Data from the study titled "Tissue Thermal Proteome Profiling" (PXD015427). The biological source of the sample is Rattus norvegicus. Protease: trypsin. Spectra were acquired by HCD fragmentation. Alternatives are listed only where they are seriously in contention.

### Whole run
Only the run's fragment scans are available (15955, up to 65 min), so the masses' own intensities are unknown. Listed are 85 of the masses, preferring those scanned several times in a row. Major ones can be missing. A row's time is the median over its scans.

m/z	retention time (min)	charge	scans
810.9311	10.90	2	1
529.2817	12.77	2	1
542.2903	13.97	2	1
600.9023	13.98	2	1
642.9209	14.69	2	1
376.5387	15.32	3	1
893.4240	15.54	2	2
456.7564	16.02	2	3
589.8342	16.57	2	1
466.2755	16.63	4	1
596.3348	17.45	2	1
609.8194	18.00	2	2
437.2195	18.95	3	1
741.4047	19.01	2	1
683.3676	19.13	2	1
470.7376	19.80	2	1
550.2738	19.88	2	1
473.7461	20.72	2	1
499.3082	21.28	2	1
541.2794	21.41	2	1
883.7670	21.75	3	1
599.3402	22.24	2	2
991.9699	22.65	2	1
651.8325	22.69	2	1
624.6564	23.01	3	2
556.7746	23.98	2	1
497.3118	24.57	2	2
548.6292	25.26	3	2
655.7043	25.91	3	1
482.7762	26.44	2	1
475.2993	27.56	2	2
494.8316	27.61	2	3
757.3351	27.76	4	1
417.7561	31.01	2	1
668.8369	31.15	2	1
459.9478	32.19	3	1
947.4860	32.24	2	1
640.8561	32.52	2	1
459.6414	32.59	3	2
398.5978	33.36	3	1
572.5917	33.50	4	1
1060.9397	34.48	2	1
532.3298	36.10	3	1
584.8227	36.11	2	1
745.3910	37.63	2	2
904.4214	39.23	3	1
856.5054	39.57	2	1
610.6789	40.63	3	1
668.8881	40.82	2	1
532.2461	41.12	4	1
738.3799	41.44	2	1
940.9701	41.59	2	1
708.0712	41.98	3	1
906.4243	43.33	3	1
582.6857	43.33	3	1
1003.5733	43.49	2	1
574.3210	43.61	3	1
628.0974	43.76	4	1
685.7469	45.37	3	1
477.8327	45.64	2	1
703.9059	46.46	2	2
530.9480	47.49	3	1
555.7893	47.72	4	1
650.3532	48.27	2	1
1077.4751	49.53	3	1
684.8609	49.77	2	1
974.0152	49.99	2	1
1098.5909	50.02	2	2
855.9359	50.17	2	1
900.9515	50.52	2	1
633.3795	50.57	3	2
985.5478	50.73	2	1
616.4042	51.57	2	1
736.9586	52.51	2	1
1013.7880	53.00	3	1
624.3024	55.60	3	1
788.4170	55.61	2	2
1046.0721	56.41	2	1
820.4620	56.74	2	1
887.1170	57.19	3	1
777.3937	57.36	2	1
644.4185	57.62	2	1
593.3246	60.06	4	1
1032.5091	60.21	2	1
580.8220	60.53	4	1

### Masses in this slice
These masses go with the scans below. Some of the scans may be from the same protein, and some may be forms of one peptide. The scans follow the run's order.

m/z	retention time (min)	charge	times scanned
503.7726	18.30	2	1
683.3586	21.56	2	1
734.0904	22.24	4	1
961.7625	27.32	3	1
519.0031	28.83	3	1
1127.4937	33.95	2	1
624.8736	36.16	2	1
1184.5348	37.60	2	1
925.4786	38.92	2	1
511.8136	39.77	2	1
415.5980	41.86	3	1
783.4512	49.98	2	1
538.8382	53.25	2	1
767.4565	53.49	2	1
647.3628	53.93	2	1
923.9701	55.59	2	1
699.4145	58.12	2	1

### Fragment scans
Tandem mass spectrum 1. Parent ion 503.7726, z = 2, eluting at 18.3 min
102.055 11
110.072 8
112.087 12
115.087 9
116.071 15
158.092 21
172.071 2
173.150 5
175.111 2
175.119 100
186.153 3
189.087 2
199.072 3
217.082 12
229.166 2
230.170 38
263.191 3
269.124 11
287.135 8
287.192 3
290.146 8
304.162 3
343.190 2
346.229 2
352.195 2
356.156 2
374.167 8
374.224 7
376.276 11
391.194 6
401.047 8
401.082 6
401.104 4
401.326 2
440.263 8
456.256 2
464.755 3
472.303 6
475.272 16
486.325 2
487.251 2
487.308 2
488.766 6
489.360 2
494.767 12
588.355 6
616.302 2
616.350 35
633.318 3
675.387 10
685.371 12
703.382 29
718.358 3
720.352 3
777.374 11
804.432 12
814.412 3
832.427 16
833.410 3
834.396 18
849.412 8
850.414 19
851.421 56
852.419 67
Peak identities: 102.055 = Imm-E; 112.087 = Imm-R-17; 158.092 = y1-17; 175.119 = y1; 189.087 = internal SE-28; 199.072 = internal SE-18; 217.082 = internal SE; 230.170 = tag ion; 287.135 = y2-17; 287.192 = b1; 304.162 = y2; 346.229 = a2; 374.167 = y3-17; 374.224 = b2; 391.194 = y3; 475.272 = a3; 487.251 = y4-17; 494.767 = prec-18^2+; 588.355 = a4; 616.350 = b4; 633.318 = y5; 675.387 = a5; 685.371 = b5-18; 703.382 = b5; 720.352 = y6; 804.432 = a6; 814.412 = b6-18; 832.427 = b6
Suggested sequence: [TMT6plex]-GSELSER
Posterior probability: 0.90

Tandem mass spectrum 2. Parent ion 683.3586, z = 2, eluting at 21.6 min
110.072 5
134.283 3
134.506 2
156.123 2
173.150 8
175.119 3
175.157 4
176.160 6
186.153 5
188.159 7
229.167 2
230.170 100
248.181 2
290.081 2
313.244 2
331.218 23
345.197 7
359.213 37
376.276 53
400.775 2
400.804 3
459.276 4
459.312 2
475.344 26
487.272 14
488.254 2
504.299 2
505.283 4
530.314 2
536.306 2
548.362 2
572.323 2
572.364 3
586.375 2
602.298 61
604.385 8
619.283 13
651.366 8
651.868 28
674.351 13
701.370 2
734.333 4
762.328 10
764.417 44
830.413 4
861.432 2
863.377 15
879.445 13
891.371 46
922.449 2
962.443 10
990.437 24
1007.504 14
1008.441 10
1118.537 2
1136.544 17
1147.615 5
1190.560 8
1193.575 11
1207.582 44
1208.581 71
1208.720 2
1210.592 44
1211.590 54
Peak identities: 230.170 = tag ion; 290.081 = internal C[Carbamidomethyl]E; 331.218 = a1; 359.213 = b1; 376.276 = y1; 459.276 = a2; 475.344 = y2; 487.272 = b2; 586.375 = y3-18; 602.298 = b3; 604.385 = y3; 674.351 = prec-18^2+; 734.333 = a4; 762.328 = b4; 764.417 = y4; 861.432 = y5-18; 863.377 = a5; 879.445 = y5; 891.371 = b5; 962.443 = a6; 990.437 = b6; 1007.504 = y6
Suggested sequence: [TMT6plex]-EQDC[Carbamidomethyl]EVK[TMT6plex]
Posterior probability: 0.99

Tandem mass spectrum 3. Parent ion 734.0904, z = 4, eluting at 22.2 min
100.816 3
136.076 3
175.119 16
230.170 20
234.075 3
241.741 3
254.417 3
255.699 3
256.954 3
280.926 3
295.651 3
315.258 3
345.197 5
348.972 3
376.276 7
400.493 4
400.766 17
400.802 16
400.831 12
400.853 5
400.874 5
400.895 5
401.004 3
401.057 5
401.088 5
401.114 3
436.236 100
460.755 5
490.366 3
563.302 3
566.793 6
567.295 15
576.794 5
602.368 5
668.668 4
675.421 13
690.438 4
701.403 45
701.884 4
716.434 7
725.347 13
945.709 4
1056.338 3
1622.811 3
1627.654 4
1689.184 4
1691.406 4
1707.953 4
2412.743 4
Peak identities: none made
Suggested sequence: no confident match

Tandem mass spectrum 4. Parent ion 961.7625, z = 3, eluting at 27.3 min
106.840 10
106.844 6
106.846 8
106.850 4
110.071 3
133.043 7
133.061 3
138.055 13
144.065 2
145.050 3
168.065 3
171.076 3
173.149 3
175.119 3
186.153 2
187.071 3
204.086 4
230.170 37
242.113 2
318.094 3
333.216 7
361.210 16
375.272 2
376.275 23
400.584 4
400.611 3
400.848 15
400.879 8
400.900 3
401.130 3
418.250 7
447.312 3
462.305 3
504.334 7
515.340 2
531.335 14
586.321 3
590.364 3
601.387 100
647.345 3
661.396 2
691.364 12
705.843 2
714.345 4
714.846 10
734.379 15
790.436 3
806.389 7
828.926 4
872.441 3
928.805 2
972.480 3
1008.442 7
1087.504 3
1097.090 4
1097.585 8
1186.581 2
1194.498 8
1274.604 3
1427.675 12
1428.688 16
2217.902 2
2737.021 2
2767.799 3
Peak identities: 110.071 = Imm-H; 133.043 = Imm-C(cam); 175.119 = y1; 230.170 = tag ion; 242.113 = internal PGS; 318.094 = internal N[Deamidated]SD; 418.250 = b2; 531.335 = b3; 647.345 = y7; 691.364 = b4; 705.843 = y15-17^2+; 714.345 = y15^2+; 714.846 = y15^2+ 13C; 734.379 = y8; 806.389 = b5; 972.480 = y10; 1008.442 = b7; 1087.504 = y11; 1186.581 = y12; 1194.498 = b9; 1427.675 = y15; 1428.688 = y15 13C; 2217.902 = b19-18
Suggested sequence: [TMT6plex]-TSIC[Carbamidomethyl]N[Deamidated]SDADC[Carbamidomethyl]TPGSVDTHSSGVATGR via the M+1 peak
Posterior probability: 0.90

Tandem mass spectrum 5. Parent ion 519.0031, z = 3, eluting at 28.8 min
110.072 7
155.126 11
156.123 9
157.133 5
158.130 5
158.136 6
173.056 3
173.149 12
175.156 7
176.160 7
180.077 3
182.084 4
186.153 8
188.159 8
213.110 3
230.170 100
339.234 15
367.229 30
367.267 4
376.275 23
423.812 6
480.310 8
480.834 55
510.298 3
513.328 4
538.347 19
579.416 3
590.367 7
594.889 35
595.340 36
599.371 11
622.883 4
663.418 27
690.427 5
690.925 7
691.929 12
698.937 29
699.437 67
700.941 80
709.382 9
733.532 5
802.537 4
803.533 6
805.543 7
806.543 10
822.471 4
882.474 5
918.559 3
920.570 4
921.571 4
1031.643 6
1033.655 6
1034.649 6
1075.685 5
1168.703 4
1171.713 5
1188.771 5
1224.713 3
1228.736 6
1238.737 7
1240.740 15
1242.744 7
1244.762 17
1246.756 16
Peak identities: 110.072 = Imm-H; 230.170 = tag ion; 339.234 = a1; 367.229 = b1; 367.267 = y2^2+; 376.275 = y1; 423.812 = y3^2+; 480.310 = b2; 513.328 = prec-17^3+; 538.347 = y5^2+; 590.367 = b6^2+; 594.889 = y6^2+; 709.382 = b4; 733.532 = y2; 822.471 = b5; 1075.685 = y5; 1188.771 = y6
Suggested sequence: [TMT6plex]-HLNDLK[TMT6plex]K[TMT6plex]
Posterior probability: 0.95

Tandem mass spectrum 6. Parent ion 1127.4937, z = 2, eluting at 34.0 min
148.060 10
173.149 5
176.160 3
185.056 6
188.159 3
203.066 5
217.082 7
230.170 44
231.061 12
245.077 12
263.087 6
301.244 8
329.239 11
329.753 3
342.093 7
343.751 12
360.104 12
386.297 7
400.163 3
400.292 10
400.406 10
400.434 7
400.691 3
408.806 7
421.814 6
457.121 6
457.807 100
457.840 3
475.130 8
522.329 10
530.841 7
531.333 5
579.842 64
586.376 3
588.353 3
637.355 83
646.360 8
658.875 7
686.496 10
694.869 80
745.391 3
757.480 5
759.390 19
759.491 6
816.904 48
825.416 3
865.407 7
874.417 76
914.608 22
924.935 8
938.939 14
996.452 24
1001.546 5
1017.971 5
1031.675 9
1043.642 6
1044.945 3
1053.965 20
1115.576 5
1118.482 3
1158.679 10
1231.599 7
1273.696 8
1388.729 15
Peak identities: 148.060 = y1; 203.066 = internal DD-28; 230.170 = tag ion; 231.061 = internal DD; 245.077 = y2-18; 263.087 = y2; 301.244 = a1; 329.239 = b1; 360.104 = y3-18; 475.130 = internal DEDD; 586.376 = internal K[TMT6plex]LD; 637.355 = b7^2+; 686.496 = b2; 694.869 = b8^2+; 759.390 = b9^2+; 816.904 = b10^2+; 865.407 = b11-18^2+; 874.417 = b11^2+; 914.608 = b4; 938.939 = b12^2+; 996.452 = b13^2+; 1043.642 = b5; 1053.965 = b14^2+; 1118.482 = prec-18^2+; 1158.679 = b6; 1273.696 = b7; 1388.729 = b8
Suggested sequence: [TMT6plex]-VK[TMT6plex]LDEDDDEDDEDDE
Posterior probability: 0.99

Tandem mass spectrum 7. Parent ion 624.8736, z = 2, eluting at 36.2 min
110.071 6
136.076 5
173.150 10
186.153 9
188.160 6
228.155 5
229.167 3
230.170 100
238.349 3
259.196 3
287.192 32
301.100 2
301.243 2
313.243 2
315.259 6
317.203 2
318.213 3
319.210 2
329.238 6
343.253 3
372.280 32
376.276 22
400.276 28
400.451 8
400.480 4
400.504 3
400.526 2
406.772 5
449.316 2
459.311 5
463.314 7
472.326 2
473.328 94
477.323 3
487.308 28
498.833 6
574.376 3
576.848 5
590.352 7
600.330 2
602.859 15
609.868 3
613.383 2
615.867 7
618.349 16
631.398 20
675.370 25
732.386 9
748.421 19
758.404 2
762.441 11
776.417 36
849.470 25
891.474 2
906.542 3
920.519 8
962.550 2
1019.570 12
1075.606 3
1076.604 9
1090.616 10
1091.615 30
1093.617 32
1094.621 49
Peak identities: 230.170 = tag ion; 259.196 = a1; 287.192 = b1; 372.280 = a2; 376.276 = y1; 400.276 = b2; 459.311 = a3; 473.328 = y2; 487.308 = b3; 574.376 = y3; 590.352 = a4; 613.383 = y4-18; 615.867 = prec-18^2+; 618.349 = b4; 631.398 = y4; 675.370 = b5; 748.421 = a6; 758.404 = b6-18; 762.441 = y5; 776.417 = b6; 849.470 = y6; 962.550 = y7
Suggested sequence: [TMT6plex]-GISMGTPK[TMT6plex]
Posterior probability: 0.99

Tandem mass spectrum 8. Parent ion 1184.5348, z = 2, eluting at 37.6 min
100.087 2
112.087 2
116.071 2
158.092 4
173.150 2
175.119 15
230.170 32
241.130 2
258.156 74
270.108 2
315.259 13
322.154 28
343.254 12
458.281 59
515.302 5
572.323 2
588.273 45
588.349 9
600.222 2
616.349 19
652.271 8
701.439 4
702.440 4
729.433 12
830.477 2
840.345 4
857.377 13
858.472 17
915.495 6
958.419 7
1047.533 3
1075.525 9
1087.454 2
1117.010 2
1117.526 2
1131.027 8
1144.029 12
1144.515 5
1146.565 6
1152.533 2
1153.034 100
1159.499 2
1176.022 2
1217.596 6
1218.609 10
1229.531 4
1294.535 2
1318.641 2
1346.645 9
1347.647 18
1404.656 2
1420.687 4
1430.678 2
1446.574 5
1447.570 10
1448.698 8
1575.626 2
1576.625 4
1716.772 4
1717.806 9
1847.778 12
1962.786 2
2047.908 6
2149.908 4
Peak identities: 112.087 = Imm-R-17; 158.092 = y1-17; 175.119 = y1; 230.170 = tag ion; 258.156 = y2-64; 270.108 = internal PGD; 315.259 = a1; 322.154 = y2; 343.254 = b1; 458.281 = b2; 515.302 = b3; 588.273 = y6-64; 616.349 = b4; 652.271 = y6; 701.439 = a5; 729.433 = b5; 830.477 = a6; 857.377 = y9-64; 858.472 = b6; 915.495 = b7; 958.419 = y10-64; 1047.533 = a8; 1075.525 = b8; 1146.565 = b9; 1152.533 = prec-64^2+; 1176.022 = prec-17^2+; 1217.596 = b10; 1229.531 = y13-64; 1318.641 = a11; 1346.645 = b11; 1575.626 = y16-64
Suggested sequence: [TMT6plex]-LDGTLEGC[Carbamidomethyl]AAETPGDSAGDM[Oxidation]R
Posterior probability: 0.99

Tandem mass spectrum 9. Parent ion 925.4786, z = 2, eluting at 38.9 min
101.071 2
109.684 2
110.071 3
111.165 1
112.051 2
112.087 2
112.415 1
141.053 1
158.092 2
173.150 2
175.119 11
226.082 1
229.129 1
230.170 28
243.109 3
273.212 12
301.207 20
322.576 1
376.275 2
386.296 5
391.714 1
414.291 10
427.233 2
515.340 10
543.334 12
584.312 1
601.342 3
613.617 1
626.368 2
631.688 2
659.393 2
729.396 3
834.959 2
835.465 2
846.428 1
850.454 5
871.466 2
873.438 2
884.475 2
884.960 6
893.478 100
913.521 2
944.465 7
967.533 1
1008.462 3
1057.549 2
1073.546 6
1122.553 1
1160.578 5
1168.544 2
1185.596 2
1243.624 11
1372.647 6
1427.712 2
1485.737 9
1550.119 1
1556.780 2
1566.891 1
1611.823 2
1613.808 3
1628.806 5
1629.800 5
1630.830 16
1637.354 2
Peak identities: 101.071 = Imm-Q; 112.087 = Imm-R-17; 158.092 = y1-17; 175.119 = y1; 229.129 = y2-17; 230.170 = tag ion; 273.212 = a1; 301.207 = b1; 386.296 = a2; 414.291 = b2; 515.340 = a3; 543.334 = b3; 584.312 = y5-17; 601.342 = y5; 626.368 = b4-64; 729.396 = y6; 873.438 = b6-64; 893.478 = prec-64^2+; 913.521 = y8; 944.465 = b7-64; 1008.462 = b7; 1057.549 = b8-64; 1073.546 = y9; 1160.578 = y10; 1243.624 = y11-64; 1427.712 = b11-64; 1485.737 = y13-64
Suggested sequence: [TMT6plex]-ALEM[Oxidation]SC[Carbamidomethyl]AIQNQLAR
Posterior probability: 0.99

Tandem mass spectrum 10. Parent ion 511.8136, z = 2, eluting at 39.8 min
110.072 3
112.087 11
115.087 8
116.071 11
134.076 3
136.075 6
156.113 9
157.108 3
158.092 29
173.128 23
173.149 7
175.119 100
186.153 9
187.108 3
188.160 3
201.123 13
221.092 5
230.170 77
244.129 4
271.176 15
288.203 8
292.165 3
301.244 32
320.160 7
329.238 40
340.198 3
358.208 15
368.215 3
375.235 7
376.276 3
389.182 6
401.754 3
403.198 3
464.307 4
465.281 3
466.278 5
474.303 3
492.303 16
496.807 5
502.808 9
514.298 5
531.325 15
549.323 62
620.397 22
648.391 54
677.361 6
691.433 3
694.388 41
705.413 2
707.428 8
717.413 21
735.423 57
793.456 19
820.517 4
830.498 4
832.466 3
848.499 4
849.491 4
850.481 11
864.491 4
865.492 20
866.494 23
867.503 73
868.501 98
Peak identities: 112.087 = Imm-R-17; 136.075 = Imm-Y; 157.108 = y1-18; 158.092 = y1-17; 173.128 = internal SL-28; 175.119 = y1; 187.108 = internal VS; 201.123 = internal SL; 221.092 = internal YG; 230.170 = tag ion; 244.129 = internal GVS; 271.176 = y2-17; 288.203 = y2; 301.244 = a1; 320.160 = internal YGV; 329.238 = b1; 358.208 = y3-17; 375.235 = y3; 464.307 = a2; 474.303 = y4; 492.303 = b2; 502.808 = prec-18^2+; 514.298 = y5-17; 531.325 = y5; 549.323 = b3; 620.397 = a4; 648.391 = b4; 677.361 = y6-17; 694.388 = y6; 707.428 = a5; 717.413 = b5-18; 735.423 = b5; 820.517 = a6; 830.498 = b6-18; 848.499 = b6
Suggested sequence: [TMT6plex]-VYGVSLR
Posterior probability: 0.99

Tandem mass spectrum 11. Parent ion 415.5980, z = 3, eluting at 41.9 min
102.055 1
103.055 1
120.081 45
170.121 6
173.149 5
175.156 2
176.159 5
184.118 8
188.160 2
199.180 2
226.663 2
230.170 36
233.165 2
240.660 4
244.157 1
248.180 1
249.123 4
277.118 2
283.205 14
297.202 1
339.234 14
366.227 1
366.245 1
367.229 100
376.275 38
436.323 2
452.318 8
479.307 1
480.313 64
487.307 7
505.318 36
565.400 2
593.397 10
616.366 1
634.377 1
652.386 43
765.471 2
Peak identities: 184.118 = b1^2+; 230.170 = tag ion; 240.660 = b2^2+; 297.202 = b3^2+; 339.234 = a1; 367.229 = b1; 376.275 = y1; 452.318 = a2; 480.313 = b2; 565.400 = a3; 593.397 = b3
Suggested sequence: [TMT6plex]-HLLSSTK[TMT6plex] via the M+1 peak
Posterior probability: 0.70

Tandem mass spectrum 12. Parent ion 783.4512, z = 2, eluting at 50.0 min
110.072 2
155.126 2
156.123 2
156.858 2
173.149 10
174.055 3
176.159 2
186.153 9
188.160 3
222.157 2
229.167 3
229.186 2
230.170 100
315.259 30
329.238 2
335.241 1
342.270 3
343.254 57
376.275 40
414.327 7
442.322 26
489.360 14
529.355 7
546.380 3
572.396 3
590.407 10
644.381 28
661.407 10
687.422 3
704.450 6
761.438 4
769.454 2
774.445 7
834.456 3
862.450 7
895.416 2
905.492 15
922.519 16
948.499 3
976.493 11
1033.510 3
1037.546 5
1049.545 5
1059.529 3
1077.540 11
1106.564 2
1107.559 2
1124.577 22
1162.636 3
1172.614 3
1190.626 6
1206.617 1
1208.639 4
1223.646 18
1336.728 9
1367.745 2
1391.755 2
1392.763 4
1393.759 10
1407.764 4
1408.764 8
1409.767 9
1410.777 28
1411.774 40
Peak identities: 230.170 = tag ion; 315.259 = a1; 343.254 = b1; 376.275 = y1; 414.327 = a2; 442.322 = b2; 489.360 = y2; 529.355 = b3; 572.396 = y3-18; 590.407 = y3; 644.381 = b4; 687.422 = y4-17; 704.450 = y4; 774.445 = prec-18^2+; 834.456 = a5; 862.450 = b5; 905.492 = y5-17; 922.519 = y5; 948.499 = a6; 976.493 = b6; 1037.546 = y6; 1049.545 = a7; 1059.529 = b7-18; 1077.540 = b7; 1106.564 = y7-18; 1107.559 = y7-17; 1124.577 = y7; 1162.636 = a8; 1172.614 = b8-18; 1190.626 = b8; 1206.617 = y8-17; 1223.646 = y8
Suggested sequence: [TMT6plex]-LVSDW[Dioxidation]NTLK[TMT6plex]
Posterior probability: 0.90

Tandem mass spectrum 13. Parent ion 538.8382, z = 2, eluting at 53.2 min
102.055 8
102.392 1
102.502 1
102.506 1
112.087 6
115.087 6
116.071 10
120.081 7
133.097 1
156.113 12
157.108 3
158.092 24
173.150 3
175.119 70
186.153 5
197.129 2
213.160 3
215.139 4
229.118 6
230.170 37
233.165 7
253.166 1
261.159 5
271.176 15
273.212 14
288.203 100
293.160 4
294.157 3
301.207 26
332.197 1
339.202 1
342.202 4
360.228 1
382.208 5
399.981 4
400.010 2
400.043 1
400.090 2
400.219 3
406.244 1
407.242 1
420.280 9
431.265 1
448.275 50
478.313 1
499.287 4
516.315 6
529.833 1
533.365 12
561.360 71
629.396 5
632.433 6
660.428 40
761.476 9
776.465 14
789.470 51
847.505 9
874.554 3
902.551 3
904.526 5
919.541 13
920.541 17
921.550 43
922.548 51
Peak identities: 102.055 = Imm-E; 112.087 = Imm-R-17; 120.081 = Imm-F; 157.108 = y1-18; 158.092 = y1-17; 175.119 = y1; 213.160 = internal IV; 229.118 = internal VE; 230.170 = tag ion; 233.165 = internal FI-28; 261.159 = internal FI; 271.176 = y2-17; 273.212 = a1; 288.203 = y2; 301.207 = b1; 342.202 = internal IVE; 360.228 = internal FIV; 400.219 = y3-17; 420.280 = a2; 448.275 = b2; 499.287 = y4-17; 516.315 = y4; 529.833 = prec-18^2+; 533.365 = a3; 561.360 = b3; 629.396 = y5; 632.433 = a4; 660.428 = b4; 761.476 = a5; 776.465 = y6; 789.470 = b5; 874.554 = a6; 902.551 = b6
Suggested sequence: [TMT6plex]-AFIVELR
Posterior probability: 0.99

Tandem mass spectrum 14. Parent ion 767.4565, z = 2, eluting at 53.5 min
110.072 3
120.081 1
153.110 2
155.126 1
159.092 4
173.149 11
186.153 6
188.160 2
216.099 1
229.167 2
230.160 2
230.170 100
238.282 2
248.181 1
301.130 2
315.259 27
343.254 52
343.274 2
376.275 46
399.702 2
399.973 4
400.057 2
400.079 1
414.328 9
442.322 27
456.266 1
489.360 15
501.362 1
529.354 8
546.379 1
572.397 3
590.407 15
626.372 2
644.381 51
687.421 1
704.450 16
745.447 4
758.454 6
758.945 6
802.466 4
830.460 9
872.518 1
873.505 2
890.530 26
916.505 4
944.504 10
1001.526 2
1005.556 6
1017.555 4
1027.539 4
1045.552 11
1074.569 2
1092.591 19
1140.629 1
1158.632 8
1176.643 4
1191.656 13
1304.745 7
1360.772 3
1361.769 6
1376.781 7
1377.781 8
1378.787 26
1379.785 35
Against scan 12, this peptide measures about 31.99 Da lighter. Recurring here: scan 12's b1, b2, b3, b4, y1, y2, y3 and y4. Shifted by that mass: that scan's b5 to 830.460, b6 to 944.504, b7 to 1045.552, b8 to 1158.632, y5 to 890.530.
Peak identities: 159.092 = Imm-W; 216.099 = internal NT; 230.170 = tag ion; 301.130 = internal WN; 315.259 = a1; 343.254 = b1; 376.275 = y1; 414.328 = a2; 442.322 = b2; 489.360 = y2; 501.362 = a3; 529.354 = b3; 572.397 = y3-18; 590.407 = y3; 626.372 = b4-18; 644.381 = b4; 687.421 = y4-17; 704.450 = y4; 758.454 = prec-18^2+; 758.945 = prec-17^2+; 802.466 = a5; 830.460 = b5; 872.518 = y5-18; 873.505 = y5-17; 890.530 = y5; 916.505 = a6; 944.504 = b6; 1005.556 = y6; 1017.555 = a7; 1027.539 = b7-18; 1045.552 = b7; 1074.569 = y7-18; 1092.591 = y7; 1140.629 = b8-18; 1158.632 = b8; 1191.656 = y8
Suggested sequence: [TMT6plex]-LVSDWNTLK[TMT6plex]
Posterior probability: 0.99

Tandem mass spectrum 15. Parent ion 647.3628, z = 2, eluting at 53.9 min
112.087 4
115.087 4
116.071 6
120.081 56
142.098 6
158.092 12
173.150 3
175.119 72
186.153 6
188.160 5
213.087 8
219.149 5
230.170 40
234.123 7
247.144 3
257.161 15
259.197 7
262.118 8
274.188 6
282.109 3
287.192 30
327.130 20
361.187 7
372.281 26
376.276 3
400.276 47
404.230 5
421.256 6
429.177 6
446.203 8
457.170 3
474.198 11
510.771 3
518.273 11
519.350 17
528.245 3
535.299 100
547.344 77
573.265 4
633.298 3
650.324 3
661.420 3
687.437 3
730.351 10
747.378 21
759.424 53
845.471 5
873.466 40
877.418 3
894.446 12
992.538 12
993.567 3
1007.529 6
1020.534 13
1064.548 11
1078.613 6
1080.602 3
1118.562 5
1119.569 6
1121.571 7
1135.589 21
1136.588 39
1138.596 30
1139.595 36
Peak identities: 112.087 = Imm-R-17; 120.081 = Imm-F; 158.092 = y1-17; 175.119 = y1; 213.087 = internal PD; 219.149 = internal FV-28; 230.170 = tag ion; 234.123 = internal NF-28; 247.144 = internal FV; 257.161 = y2-17; 259.197 = a1; 262.118 = internal NF; 274.188 = y2; 287.192 = b1; 327.130 = internal PDN; 361.187 = internal NFV; 372.281 = a2; 400.276 = b2; 404.230 = y3-17; 421.256 = y3; 474.198 = internal FPDN; 518.273 = y4-17; 519.350 = a3; 535.299 = y4; 547.344 = b3; 573.265 = internal PDNFV; 633.298 = y5-17; 650.324 = y5; 730.351 = y6-17; 747.378 = y6; 759.424 = b5; 845.471 = a6; 873.466 = b6; 877.418 = y7-17; 894.446 = y7; 992.538 = a7; 1007.529 = y8; 1020.534 = b7
Suggested sequence: [TMT6plex]-GLFPDNFVR
Posterior probability: 0.99

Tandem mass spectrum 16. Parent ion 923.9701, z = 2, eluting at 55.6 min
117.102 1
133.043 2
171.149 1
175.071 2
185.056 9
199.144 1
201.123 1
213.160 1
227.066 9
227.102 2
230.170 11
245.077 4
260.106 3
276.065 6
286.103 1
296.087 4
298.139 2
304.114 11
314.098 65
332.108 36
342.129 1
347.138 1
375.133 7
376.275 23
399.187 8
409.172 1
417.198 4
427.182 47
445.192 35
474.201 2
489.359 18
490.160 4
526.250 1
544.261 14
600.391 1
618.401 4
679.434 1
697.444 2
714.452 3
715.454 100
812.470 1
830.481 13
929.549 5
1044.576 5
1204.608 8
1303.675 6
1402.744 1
Peak identities: 133.043 = Imm-C(cam); 171.149 = internal VV-28; 199.144 = internal VV; 201.123 = internal SL; 213.160 = internal LV; 227.066 = b2-18; 227.102 = internal PE; 230.170 = tag ion; 245.077 = b2; 260.106 = internal VC[Carbamidomethyl]; 276.065 = internal C[Carbamidomethyl]D; 304.114 = a3; 314.098 = b3-18; 332.108 = b3; 342.129 = internal DPE; 375.133 = internal VC[Carbamidomethyl]D; 376.275 = y1; 417.198 = a4; 427.182 = b4-18; 445.192 = b4; 474.201 = internal VVC[Carbamidomethyl]D; 489.359 = y2; 490.160 = internal C[Carbamidomethyl]DVD; 526.250 = b5-18; 544.261 = b5; 600.391 = y3-18; 618.401 = y3; 697.444 = y4-18; 715.454 = y4; 812.470 = y5-18; 830.481 = y5; 929.549 = y6; 1044.576 = y7; 1204.608 = y8; 1303.675 = y9; 1402.744 = y10
Suggested sequence: [Acetyl]-SDSLVVC[Carbamidomethyl]DVDPELK[TMT6plex]
Posterior probability: 0.99

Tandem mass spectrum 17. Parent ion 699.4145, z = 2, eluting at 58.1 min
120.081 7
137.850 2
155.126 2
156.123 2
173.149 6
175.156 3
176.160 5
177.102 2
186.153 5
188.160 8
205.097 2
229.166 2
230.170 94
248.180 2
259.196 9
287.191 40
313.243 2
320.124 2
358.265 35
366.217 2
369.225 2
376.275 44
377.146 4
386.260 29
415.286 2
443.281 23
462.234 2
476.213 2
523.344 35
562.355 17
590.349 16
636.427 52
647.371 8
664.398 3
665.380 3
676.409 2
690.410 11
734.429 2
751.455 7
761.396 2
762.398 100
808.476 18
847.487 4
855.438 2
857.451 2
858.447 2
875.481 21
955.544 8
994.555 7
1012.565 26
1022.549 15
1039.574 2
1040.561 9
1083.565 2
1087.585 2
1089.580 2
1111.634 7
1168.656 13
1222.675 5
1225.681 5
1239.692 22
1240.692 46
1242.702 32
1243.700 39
Peak identities: 120.081 = Imm-F; 177.102 = internal GF-28; 205.097 = internal GF; 230.170 = tag ion; 259.196 = a1; 287.191 = b1; 320.124 = internal FGD; 358.265 = a2; 376.275 = y1; 377.146 = internal GFGD; 386.260 = b2; 415.286 = a3; 443.281 = b3; 523.344 = y2; 562.355 = a4; 590.349 = b4; 636.427 = y3; 647.371 = b5; 690.410 = prec-18^2+; 734.429 = y4-17; 751.455 = y4; 762.398 = b6; 808.476 = y5; 847.487 = a7; 875.481 = b7; 955.544 = y6; 994.555 = y7-18; 1012.565 = y7; 1022.549 = b8; 1111.634 = y8
Suggested sequence: [TMT6plex]-GVGFGDIFK[TMT6plex]
Posterior probability: 0.99

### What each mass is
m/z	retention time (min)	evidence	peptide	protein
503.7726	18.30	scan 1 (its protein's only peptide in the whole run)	[TMT6plex]-GSELSER	Eif2b2 (rests on one peptide)
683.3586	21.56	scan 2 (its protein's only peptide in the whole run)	[TMT6plex]-EQDC[Carbamidomethyl]EVK[TMT6plex]	Bach1 (rests on one peptide)
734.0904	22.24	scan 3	unknown	-
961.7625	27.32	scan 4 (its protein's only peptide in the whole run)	[TMT6plex]-TSIC[Carbamidomethyl]N[Deamidated]SDADC[Carbamidomethyl]TPGSVDTHSSGVATGR via the M+1 peak	P2rx4 (rests on one peptide)
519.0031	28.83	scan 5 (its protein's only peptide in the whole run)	[TMT6plex]-HLNDLK[TMT6plex]K[TMT6plex]	Pde4dip (rests on one peptide)
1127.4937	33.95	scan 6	[TMT6plex]-VK[TMT6plex]LDEDDDEDDEDDE	Npm1
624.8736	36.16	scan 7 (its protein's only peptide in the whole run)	[TMT6plex]-GISMGTPK[TMT6plex]	Igf2r (rests on one peptide)
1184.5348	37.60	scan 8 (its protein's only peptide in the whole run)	[TMT6plex]-LDGTLEGC[Carbamidomethyl]AAETPGDSAGDM[Oxidation]R	Ppp4r1 (rests on one peptide)
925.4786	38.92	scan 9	[TMT6plex]-ALEM[Oxidation]SC[Carbamidomethyl]AIQNQLAR	Sh3bp1
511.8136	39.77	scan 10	[TMT6plex]-VYGVSLR	Sh3bp1
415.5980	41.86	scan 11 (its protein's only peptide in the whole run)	[TMT6plex]-HLLSSTK[TMT6plex] via the M+1 peak (uncertain)	Odad4, if the peptide is right (rests on one peptide)
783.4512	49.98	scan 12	[TMT6plex]-LVSDW[Dioxidation]NTLK[TMT6plex]	Sh3bp1
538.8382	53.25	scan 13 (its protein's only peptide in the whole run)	[TMT6plex]-AFIVELR	Map3k7 (rests on one peptide)
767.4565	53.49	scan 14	[TMT6plex]-LVSDWNTLK[TMT6plex]	Sh3bp1
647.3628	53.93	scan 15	[TMT6plex]-GLFPDNFVR	Sh3kbp1
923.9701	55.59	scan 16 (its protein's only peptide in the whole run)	[Acetyl]-SDSLVVC[Carbamidomethyl]DVDPELK[TMT6plex]	Gmfg (rests on one peptide)
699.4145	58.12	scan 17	[TMT6plex]-GVGFGDIFK[TMT6plex]	Sh3kbp1 (or a close relative)

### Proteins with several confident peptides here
- Scans 9, 10, 12 and 14: 3 peptides of SH3 domain-binding protein 1 (Sh3bp1, D3ZFJ3). These scans cover residues 97-110, 148-156 and 273-279 of its 689 residues.
- Scans 15 and 17: 2 peptides of SH3 domain-containing kinase-binding protein 1 (Sh3kbp1, Q925Q9). These scans cover residues 46-54 and 256-264 of its 709 residues. 1 of the peptides could also come from a close relative.